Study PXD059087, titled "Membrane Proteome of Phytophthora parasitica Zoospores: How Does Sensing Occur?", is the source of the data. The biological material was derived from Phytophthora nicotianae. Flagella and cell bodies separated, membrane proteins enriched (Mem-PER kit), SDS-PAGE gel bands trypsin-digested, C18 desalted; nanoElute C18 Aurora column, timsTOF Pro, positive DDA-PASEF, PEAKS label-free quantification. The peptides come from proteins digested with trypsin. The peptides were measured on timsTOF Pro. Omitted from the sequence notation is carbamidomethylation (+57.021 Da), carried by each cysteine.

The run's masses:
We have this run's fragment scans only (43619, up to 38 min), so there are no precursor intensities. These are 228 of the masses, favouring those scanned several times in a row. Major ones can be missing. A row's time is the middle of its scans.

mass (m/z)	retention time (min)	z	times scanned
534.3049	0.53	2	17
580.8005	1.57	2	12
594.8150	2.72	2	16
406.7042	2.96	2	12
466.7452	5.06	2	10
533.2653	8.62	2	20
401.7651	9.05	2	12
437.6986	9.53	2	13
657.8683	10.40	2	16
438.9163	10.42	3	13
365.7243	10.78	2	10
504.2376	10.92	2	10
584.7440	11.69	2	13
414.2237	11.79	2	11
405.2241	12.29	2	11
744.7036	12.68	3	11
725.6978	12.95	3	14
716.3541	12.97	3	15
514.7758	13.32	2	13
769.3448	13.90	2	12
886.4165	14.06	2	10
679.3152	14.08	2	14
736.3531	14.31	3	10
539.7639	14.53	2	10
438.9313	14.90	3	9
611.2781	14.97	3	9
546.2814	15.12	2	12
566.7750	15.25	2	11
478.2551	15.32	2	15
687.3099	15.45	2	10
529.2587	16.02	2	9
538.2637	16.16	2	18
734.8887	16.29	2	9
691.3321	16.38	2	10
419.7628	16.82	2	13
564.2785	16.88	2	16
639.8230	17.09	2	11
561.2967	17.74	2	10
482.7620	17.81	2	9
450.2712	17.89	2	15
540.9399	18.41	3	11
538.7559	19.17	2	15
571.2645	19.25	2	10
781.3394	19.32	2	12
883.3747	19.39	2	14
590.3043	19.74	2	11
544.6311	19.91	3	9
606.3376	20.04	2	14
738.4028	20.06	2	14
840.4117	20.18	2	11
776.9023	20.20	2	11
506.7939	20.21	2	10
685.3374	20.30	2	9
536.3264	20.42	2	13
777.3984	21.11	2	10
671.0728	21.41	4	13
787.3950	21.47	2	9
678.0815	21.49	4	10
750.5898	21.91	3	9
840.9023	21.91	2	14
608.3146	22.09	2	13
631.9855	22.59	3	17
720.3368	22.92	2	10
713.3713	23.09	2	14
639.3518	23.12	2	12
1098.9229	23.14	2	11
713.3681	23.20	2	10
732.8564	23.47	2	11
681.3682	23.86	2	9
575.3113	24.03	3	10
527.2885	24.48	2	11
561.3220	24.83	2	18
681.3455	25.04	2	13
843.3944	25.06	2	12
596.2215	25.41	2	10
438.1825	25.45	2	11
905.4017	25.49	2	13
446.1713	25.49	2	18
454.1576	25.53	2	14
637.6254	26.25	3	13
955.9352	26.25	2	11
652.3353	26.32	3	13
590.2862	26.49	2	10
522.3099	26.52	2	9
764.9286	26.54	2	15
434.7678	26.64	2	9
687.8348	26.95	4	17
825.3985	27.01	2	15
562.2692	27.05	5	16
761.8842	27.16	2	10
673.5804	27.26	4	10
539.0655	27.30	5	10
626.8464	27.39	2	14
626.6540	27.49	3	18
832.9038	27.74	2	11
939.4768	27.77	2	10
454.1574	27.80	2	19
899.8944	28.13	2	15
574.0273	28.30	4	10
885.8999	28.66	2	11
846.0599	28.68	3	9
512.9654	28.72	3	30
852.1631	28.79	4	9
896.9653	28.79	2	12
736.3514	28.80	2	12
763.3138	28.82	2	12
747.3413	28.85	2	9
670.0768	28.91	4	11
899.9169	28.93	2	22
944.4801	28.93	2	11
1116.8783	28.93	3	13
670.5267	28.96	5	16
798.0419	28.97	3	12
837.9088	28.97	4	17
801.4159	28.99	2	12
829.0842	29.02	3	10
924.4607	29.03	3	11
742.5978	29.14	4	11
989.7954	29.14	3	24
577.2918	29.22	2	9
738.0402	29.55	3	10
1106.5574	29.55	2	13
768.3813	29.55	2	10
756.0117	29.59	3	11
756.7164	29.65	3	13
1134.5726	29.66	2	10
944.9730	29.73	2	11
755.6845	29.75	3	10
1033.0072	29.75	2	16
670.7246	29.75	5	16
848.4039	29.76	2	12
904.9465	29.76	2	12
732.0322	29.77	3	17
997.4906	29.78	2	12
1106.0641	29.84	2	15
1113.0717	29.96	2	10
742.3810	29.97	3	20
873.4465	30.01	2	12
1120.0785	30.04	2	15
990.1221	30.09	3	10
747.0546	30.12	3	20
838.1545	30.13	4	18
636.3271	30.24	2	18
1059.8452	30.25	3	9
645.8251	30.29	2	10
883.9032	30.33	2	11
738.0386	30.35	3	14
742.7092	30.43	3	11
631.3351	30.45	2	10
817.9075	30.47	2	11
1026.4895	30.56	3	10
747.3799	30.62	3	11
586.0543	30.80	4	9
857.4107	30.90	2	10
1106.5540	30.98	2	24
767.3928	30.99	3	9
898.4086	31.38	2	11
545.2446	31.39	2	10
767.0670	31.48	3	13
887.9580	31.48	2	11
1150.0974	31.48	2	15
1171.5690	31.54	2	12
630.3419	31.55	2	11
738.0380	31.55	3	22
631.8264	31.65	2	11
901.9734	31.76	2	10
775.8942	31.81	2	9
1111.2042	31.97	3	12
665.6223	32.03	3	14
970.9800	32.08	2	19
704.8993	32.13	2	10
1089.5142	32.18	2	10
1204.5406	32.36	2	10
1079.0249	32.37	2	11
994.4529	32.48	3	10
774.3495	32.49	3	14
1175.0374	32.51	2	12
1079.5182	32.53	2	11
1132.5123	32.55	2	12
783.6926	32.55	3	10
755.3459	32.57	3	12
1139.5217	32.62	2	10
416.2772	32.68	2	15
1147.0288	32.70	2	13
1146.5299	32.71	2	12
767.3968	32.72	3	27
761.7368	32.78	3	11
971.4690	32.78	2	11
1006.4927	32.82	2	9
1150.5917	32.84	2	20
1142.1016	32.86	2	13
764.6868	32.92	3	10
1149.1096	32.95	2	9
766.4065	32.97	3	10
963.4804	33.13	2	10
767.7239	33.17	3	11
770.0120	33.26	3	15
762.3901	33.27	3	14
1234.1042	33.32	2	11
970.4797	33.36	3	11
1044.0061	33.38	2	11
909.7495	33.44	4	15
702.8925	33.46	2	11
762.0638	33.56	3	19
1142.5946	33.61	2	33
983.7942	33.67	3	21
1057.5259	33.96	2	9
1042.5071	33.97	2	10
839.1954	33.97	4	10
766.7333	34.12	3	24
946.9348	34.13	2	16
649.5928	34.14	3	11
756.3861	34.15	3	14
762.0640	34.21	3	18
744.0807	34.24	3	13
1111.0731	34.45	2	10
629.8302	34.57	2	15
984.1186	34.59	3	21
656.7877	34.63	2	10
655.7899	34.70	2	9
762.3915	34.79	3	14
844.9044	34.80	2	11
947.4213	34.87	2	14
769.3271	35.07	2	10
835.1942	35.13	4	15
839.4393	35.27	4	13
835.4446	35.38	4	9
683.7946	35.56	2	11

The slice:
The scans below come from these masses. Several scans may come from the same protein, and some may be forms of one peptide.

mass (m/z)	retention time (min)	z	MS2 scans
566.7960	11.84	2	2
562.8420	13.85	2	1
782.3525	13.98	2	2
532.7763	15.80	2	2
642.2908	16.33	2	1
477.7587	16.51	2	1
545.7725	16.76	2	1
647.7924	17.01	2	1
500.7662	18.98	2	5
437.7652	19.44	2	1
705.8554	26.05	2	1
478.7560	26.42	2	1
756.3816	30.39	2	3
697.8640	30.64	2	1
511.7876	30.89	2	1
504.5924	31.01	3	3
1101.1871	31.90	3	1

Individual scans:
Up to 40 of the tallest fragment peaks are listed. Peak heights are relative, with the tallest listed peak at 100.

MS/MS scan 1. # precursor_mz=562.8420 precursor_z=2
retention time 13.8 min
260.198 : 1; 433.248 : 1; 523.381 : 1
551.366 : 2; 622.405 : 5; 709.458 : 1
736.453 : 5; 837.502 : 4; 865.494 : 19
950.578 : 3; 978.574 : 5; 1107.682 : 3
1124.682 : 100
Sequences that fit: {"RPAILANEIK": "99%"}
Source protein: Beta-adaptin protein C (AM587_10008994, W2P8X7)
Peak annotations: 1124.682: p, 865.494: b8, 978.574: b9, 736.453: b7, 622.405: b6, 837.502: a8, 950.578: y9-H2O, 551.366: b5, 260.198: y2, 433.248: b8^2

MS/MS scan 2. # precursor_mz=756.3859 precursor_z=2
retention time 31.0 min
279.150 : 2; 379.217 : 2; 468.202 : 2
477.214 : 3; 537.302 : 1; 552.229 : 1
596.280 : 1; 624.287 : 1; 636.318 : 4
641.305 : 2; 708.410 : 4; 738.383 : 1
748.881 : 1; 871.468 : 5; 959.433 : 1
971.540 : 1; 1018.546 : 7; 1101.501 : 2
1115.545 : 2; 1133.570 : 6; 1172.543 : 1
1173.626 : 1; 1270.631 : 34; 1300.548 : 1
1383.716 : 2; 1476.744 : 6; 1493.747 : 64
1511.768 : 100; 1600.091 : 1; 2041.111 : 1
Sequences that fit: {"QLHDFYATIFTR": "99%"}
Source protein: ELMO domain-containing protein (L914_20071, W2MA77)
Peak annotations: 1511.768: p, 1270.631: y10, 1018.546: y8, 1133.570: y9, 871.468: y7, 708.410: y6, 477.214: b4-NH3, 641.305: b5, 1383.716: y11, 959.433: b8-NH3, 624.287: b5-NH3

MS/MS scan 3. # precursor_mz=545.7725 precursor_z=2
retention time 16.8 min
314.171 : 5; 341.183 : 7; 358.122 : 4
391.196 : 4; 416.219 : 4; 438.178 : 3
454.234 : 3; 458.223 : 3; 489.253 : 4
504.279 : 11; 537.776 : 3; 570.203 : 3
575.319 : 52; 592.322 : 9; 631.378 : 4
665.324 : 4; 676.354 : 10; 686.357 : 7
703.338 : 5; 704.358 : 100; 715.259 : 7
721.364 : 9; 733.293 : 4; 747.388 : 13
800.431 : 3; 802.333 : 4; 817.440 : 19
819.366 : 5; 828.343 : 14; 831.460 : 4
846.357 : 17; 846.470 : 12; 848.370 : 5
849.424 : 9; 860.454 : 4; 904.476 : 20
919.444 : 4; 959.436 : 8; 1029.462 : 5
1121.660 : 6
Sequences that fit: {"ADSLEAIESR": "99%"}
Source protein: Uncharacterized protein (L915_14026, W2GDE4)
Peak annotations: 704.358: y6, 575.319: y5, 904.476: y8, 817.440: y7, 504.279: y4, 686.357: y6-H2O, 314.171: internal LEA, 391.196: y3

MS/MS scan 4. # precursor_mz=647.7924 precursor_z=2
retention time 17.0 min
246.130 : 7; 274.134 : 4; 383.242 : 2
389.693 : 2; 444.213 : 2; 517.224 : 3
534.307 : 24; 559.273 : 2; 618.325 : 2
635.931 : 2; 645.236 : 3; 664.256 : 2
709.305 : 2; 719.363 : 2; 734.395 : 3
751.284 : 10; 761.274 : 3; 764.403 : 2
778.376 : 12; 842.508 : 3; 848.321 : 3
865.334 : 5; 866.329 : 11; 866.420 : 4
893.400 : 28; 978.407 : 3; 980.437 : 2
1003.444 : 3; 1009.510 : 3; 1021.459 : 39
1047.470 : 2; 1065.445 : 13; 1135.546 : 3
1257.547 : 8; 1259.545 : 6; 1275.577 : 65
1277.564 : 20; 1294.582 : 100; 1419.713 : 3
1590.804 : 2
Sequences that fit: {"CLQDEDPYVR": "90%"}
Source protein: Beta-adaptin protein C (AM587_10008994, W2P8X7)
Peak annotations: 1294.582: p, 1021.459: y8, 893.400: y7, 534.307: y4, 778.376: y6, 246.130: a2, 1003.444: y8-H2O, 761.274: b6, 389.693: y6^2

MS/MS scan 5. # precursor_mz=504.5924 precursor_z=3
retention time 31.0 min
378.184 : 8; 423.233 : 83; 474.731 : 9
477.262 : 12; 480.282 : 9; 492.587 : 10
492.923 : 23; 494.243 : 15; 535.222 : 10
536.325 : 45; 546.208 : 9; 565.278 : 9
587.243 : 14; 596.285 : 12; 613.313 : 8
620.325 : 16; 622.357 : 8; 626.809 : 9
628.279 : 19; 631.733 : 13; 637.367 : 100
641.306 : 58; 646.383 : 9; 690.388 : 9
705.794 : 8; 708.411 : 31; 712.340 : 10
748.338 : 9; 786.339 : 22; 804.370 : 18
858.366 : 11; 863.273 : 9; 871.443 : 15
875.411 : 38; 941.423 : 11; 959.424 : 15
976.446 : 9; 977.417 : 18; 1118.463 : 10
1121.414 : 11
Sequences that fit: {"QLHDFYATIFTR": "99%"}
Source protein: ELMO domain-containing protein (L914_20071, W2MA77)
Peak annotations: 637.367: y5, 423.233: y3, 641.306: b5, 536.325: y4, 875.411: b7, 708.411: y6, 804.370: b6, 959.424: b8-NH3, 494.243: b4, 858.366: b7-NH3, 976.446: b8, 690.388: y6-H2O, 626.809: y10-H2O^2, 613.313: a5

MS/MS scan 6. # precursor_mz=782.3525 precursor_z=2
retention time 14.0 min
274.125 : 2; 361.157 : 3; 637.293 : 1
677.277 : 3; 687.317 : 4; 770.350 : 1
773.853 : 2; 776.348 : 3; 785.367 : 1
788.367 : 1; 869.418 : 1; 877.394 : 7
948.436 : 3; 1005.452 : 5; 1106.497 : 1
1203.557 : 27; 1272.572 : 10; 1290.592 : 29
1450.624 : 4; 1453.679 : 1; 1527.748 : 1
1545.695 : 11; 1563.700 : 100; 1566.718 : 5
Sequences that fit: {"LCSPTGATVDEEER": "99%"}
Source protein: ELMO domain-containing protein (L914_20071, W2MA77)
Peak annotations: 1563.700: p, 1290.592: y12, 1203.557: y11, 1272.572: y12-H2O, 877.394: y7, 1005.452: y9, 1450.624: y13, 687.317: b7, 361.157: b3, 677.277: y5, 776.348: y6, 948.436: y8, 773.853: p-NH3^2, 274.125: b2, 1106.497: y10, 637.293: y12-NH3^2, 770.350: b8-H2O, 788.367: b8, 869.418: b9-H2O

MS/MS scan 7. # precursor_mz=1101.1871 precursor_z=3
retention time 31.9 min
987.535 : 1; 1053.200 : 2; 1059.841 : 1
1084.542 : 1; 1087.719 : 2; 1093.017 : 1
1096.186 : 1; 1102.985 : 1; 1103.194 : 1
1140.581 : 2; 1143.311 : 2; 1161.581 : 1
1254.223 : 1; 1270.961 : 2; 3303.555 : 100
Sequences that fit: none found

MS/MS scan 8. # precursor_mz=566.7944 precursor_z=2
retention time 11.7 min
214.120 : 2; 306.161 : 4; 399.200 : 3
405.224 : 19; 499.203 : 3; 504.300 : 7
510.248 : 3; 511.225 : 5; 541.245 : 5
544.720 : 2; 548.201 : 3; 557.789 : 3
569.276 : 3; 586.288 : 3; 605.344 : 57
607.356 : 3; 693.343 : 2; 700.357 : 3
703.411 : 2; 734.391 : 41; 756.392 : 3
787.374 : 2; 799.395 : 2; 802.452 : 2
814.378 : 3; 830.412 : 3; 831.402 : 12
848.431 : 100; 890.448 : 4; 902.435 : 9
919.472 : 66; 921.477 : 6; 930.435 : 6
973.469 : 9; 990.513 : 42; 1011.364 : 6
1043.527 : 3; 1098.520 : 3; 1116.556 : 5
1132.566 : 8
Sequences that fit: {"AAAANETVVMR": "99%"}
Source protein: ELMO domain-containing protein (L914_20071, W2MA77)
Peak annotations: 848.431: y7, 919.472: y8, 605.344: y5, 990.513: y9, 734.391: y6, 405.224: y3, 831.402: y7-NH3, 902.435: y8-NH3, 504.300: y4, 511.225: b6-NH3, 306.161: y2, 557.789: p-H2O^2, 1043.527: y10-H2O, 399.200: b5, 214.120: b3

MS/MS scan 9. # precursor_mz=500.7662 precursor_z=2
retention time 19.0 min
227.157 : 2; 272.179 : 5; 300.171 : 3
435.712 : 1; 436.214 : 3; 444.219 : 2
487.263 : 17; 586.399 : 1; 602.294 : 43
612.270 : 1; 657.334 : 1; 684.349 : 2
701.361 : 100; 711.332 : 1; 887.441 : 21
Sequences that fit: {"LWVDTNPR": "99%"}
Source protein: ELMO domain-containing protein (L914_20071, W2MA77)
Peak annotations: 701.361: y6, 602.294: y5, 887.441: y7, 487.263: y4, 272.179: a2, 300.171: b2, 444.219: y7^2, 435.712: y7-NH3^2

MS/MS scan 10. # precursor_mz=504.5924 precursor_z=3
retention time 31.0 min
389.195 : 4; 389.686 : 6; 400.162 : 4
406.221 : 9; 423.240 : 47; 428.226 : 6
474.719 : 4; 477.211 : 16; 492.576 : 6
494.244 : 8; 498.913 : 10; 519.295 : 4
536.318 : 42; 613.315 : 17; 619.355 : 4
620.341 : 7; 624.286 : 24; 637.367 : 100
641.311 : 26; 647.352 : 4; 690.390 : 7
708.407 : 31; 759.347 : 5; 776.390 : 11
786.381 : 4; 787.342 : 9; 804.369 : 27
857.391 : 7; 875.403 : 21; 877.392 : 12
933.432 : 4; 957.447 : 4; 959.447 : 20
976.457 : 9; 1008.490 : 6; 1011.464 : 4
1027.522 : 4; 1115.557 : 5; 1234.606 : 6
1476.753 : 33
The same precursor as scan 5 and at about the same time. The peaks in common include that scan's b5, b6, b7, b8, y3, y4, y5 and y6.
Sequences that fit: {"QLHDFYATIFTR": "99%"}
Source protein: ELMO domain-containing protein (L914_20071, W2MA77)
Peak annotations: 637.367: y5, 423.240: y3, 536.318: y4, 708.407: y6, 804.369: b6, 641.311: b5, 624.286: b5-NH3, 875.403: b7, 613.315: a5, 477.211: b4-NH3, 498.913: p-NH3^3, 787.342: b6-NH3, 976.457: b8, 494.244: b4, 857.391: b7-H2O, 620.341: y5-NH3, 690.390: y6-H2O, 1115.557: y9-H2O, 400.162: internal HDF, 619.355: y5-H2O, 519.295: y4-NH3

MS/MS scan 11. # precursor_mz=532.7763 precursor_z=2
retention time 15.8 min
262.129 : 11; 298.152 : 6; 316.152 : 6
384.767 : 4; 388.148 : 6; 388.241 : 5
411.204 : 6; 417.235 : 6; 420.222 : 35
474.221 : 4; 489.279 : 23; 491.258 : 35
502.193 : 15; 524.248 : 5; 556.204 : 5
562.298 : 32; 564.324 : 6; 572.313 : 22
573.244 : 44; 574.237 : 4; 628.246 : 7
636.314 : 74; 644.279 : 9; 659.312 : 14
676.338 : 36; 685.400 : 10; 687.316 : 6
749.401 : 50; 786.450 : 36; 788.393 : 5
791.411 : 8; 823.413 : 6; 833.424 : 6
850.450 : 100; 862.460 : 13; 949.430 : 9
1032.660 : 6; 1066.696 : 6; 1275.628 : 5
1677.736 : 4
Sequences that fit: {"DVTLM(ox)TNVR": "99%"}
Source protein: ELMO domain-containing protein (L914_20071, W2MA77)
Peak annotations: 850.450: y7, 636.314: y5, 749.401: y6, 786.450: y7-CH4SO, 489.279: y4, 659.312: b6-H2O, 685.400: y6-CH4SO, 316.152: b3, 833.424: y7-NH3

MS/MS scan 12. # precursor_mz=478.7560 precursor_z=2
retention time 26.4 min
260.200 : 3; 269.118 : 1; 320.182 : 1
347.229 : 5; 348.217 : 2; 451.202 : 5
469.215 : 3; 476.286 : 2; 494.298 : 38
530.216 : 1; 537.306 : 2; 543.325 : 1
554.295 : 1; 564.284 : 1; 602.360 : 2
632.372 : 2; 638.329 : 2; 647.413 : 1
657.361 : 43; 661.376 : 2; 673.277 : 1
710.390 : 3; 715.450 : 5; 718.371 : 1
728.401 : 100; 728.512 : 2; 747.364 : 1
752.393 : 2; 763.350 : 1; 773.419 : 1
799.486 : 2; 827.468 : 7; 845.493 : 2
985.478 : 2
Sequences that fit: {"EVAYFSLK": "99%"}
Source protein: Beta-adaptin protein C (AM587_10008994, W2P8X7)
Peak annotations: 728.401: y6, 657.361: y5, 494.298: y4, 827.468: y7, 347.229: y3, 710.390: y6-H2O, 260.200: y2, 476.286: y4-H2O, 320.182: y5-H2O^2

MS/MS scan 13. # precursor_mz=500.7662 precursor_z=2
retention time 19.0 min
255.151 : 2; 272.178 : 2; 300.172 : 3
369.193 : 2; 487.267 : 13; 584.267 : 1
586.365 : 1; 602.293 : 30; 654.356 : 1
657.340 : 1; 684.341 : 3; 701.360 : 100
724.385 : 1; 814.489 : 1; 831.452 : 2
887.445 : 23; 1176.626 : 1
The same precursor as scan 9 and at about the same time. The peaks in common include scan 9's b2, y4, y5, y6 and y7.
Sequences that fit: {"LWVDTNPR": "99%"}
Source protein: ELMO domain-containing protein (L914_20071, W2MA77)
Peak annotations: 701.360: y6, 602.293: y5, 887.445: y7, 487.267: y4, 300.172: b2, 684.341: y6-NH3, 255.151: y2-NH3, 369.193: y3-NH3, 272.178: a2

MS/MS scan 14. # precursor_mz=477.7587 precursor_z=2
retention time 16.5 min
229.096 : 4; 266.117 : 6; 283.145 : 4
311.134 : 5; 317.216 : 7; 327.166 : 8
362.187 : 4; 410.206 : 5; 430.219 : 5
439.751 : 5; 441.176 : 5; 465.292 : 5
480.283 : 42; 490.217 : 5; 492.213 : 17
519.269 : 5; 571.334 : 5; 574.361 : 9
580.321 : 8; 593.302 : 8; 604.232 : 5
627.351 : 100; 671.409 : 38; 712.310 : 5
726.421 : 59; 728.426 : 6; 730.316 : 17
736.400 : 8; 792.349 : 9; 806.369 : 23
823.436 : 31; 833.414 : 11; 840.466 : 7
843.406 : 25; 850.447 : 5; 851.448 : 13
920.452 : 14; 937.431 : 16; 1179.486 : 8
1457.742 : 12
Sequences that fit: {"NNVFYVAK": "99%"}
Source protein: Beta-adaptin protein C (AM587_10008994, W2P8X7)
Peak annotations: 627.351: y5, 726.421: y6, 480.283: y4, 823.436: y7-NH3, 840.466: y7, 317.216: y3, 410.206: internal VFY, 311.134: b3-NH3, 229.096: b2

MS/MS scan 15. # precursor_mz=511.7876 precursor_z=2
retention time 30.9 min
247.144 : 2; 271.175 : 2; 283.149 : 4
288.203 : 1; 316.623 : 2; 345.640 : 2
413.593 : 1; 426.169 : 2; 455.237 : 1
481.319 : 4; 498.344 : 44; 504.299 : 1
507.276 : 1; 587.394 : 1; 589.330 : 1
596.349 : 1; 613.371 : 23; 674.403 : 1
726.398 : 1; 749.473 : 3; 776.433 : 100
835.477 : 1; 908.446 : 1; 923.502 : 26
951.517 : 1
Sequences that fit: {"VFYDPILR": "99%"}
Source protein: Uncharacterized protein (L915_14026, W2GDE4)
Peak annotations: 776.433: y6, 498.344: y4, 923.502: y7, 613.371: y5, 481.319: y4-NH3, 426.169: internal FYD, 271.175: y2-NH3, 247.144: b2, 288.203: y2, 596.349: y5-NH3

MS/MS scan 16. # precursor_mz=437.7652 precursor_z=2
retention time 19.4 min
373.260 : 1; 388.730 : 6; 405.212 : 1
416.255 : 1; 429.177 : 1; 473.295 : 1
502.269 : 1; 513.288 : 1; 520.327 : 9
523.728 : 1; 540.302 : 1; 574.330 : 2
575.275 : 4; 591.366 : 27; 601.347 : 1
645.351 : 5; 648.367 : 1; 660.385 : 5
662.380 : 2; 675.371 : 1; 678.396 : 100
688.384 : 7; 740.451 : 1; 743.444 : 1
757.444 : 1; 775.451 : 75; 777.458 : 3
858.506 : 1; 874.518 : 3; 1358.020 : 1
Sequences that fit: {"VPSAFVVR": "99%"}
Source protein: Beta-adaptin protein C (AM587_10008994, W2P8X7)
Peak annotations: 678.396: y6, 775.451: y7, 591.366: y5, 520.327: y4, 660.385: y6-H2O, 874.518: p, 373.260: y3, 502.269: b5, 757.444: y7-H2O

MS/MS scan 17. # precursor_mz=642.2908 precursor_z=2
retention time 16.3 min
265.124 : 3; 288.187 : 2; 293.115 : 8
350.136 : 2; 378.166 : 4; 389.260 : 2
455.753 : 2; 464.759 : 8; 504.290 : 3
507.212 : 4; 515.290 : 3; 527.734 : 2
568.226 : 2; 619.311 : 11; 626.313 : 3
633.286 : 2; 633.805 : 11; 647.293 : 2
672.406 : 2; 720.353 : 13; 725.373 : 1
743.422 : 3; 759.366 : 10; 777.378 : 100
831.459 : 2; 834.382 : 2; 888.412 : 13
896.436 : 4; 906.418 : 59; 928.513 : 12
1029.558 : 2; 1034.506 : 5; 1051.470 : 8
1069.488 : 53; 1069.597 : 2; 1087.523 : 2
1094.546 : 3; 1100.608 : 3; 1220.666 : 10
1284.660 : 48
Sequences that fit: {"DVYEGTDDTIR": "99%"}
Source protein: Uncharacterized protein (L915_14026, W2GDE4)
Peak annotations: 777.378: y7, 906.418: y8, 1069.488: y9, 720.353: y6, 888.412: y8-H2O, 619.311: y5, 759.366: y7-H2O, 1051.470: y9-H2O, 293.115: internal YE, 378.166: b3, 507.212: b4, 504.290: y4, 350.136: internal YEG, 389.260: y3, 633.286: p-H2O^2

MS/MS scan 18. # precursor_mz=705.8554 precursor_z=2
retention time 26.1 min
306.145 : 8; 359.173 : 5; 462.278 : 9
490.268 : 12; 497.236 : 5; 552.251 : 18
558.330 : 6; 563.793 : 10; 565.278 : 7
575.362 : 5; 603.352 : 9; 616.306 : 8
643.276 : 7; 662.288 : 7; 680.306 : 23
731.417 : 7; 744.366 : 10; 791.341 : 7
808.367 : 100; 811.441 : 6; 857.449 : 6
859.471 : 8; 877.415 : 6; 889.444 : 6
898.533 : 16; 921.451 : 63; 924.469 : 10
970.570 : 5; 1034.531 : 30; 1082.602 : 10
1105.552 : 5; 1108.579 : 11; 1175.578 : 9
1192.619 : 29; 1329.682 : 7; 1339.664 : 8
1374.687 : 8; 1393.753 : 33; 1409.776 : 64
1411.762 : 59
Sequences that fit: {"AFSALLQQTM(ox)ER": "99%"}
Source protein: Beta-adaptin protein C (AM587_10008994, W2P8X7)
Peak annotations: 808.367: y6, 921.451: y7, 1034.531: y8, 1192.619: y10, 680.306: y5, 552.251: y4, 490.268: b5, 744.366: y6-CH4SO, 1175.578: y10-NH3, 603.352: b6, 1339.664: y11, 306.145: b3, 616.306: y5-CH4SO, 859.471: b8, 791.341: y6-NH3, 731.417: b7, 662.288: y5-H2O, 857.449: y7-CH4SO, 1105.552: y9, 359.173: b4-H2O, 575.362: a6

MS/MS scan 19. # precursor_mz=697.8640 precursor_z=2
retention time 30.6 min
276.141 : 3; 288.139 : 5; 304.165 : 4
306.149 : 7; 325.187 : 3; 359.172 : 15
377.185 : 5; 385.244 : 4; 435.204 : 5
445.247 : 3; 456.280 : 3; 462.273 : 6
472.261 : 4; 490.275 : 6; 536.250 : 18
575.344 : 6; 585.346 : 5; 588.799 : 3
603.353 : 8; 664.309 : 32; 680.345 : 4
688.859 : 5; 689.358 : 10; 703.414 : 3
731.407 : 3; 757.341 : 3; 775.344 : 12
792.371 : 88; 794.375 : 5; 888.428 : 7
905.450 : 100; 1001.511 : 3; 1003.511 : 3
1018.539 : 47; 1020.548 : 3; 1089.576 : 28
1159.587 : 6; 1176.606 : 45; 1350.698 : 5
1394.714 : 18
Relative to scan 18, the neutral mass is about 15.98 Da lighter. Recurring here: scan 18's b3, b5, b6 and b7. Shifted by that mass: scan 18's y5 to 664.309, y6 to 792.371, y7 to 905.450, y8 to 1018.539, y9 to 1089.576.
Sequences that fit: {"AFSALLQQTMER": "99%"}
Source protein: Beta-adaptin protein C (AM587_10008994, W2P8X7)
Peak annotations: 905.450: y7, 792.371: y6, 1018.539: y8, 1176.606: y10, 664.309: y5, 1089.576: y9, 536.250: y4, 1394.714: p, 359.172: b4-H2O, 775.344: y6-NH3, 689.358: p-NH3^2, 603.353: b6, 888.428: y7-NH3, 306.149: b3, 490.275: b5, 1159.587: y10-NH3, 462.273: a5, 377.185: b4, 435.204: y3, 288.139: b3-H2O, 585.346: b6-H2O, 688.859: p-H2O^2, 385.244: internal SALL, 472.261: b5-H2O, 304.165: y2, 588.799: y10^2, 703.414: a7, 1001.511: y8-NH3, 731.407: b7

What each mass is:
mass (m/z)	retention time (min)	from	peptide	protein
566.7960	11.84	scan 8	AAAANETVVMR	ELMO domain-containing protein (W2MA77)
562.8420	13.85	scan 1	RPAILANEIK	Beta-adaptin protein C (W2P8X7)
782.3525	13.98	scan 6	LCSPTGATVDEEER	ELMO domain-containing protein (W2MA77)
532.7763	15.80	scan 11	DVTLM(ox)TNVR	ELMO domain-containing protein (W2MA77)
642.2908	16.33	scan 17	DVYEGTDDTIR	Uncharacterized protein (W2GDE4)
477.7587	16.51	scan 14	NNVFYVAK	Beta-adaptin protein C (W2P8X7)
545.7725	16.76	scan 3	ADSLEAIESR	Uncharacterized protein (W2GDE4)
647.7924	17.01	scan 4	CLQDEDPYVR	Beta-adaptin protein C (W2P8X7)
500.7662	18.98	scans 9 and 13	LWVDTNPR	ELMO domain-containing protein (W2MA77)
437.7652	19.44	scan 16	VPSAFVVR	Beta-adaptin protein C (W2P8X7)
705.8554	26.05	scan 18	AFSALLQQTM(ox)ER	Beta-adaptin protein C (W2P8X7)
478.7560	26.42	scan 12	EVAYFSLK	Beta-adaptin protein C (W2P8X7)
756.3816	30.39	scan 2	QLHDFYATIFTR	ELMO domain-containing protein (W2MA77)
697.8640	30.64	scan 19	AFSALLQQTMER	Beta-adaptin protein C (W2P8X7)
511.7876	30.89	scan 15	VFYDPILR	Uncharacterized protein (W2GDE4)
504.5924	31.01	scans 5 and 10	QLHDFYATIFTR	ELMO domain-containing protein (W2MA77)
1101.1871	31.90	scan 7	unknown	-

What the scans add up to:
- Scans 1, 4, 12, 14, 16, 18 and 19: 6 peptides of Beta-adaptin protein C (AM587_10008994, W2P8X7). These scans cover residues 145-154, 328-337, 592-599, 851-858, 865-872 and 901-912 of its 915 residues.
- Scans 2, 5, 6, 8, 9, 10, 11 and 13: 5 peptides of ELMO domain-containing protein (L914_20071, W2MA77). These scans cover residues 10-20, 42-55, 101-109, 260-271 and 275-282 of its 309 residues.
- Scans 3, 15 and 17: 3 peptides of Uncharacterized protein (L915_14026, W2GDE4). These scans cover residues 272-279, 288-298 and 369-378 of its 408 residues.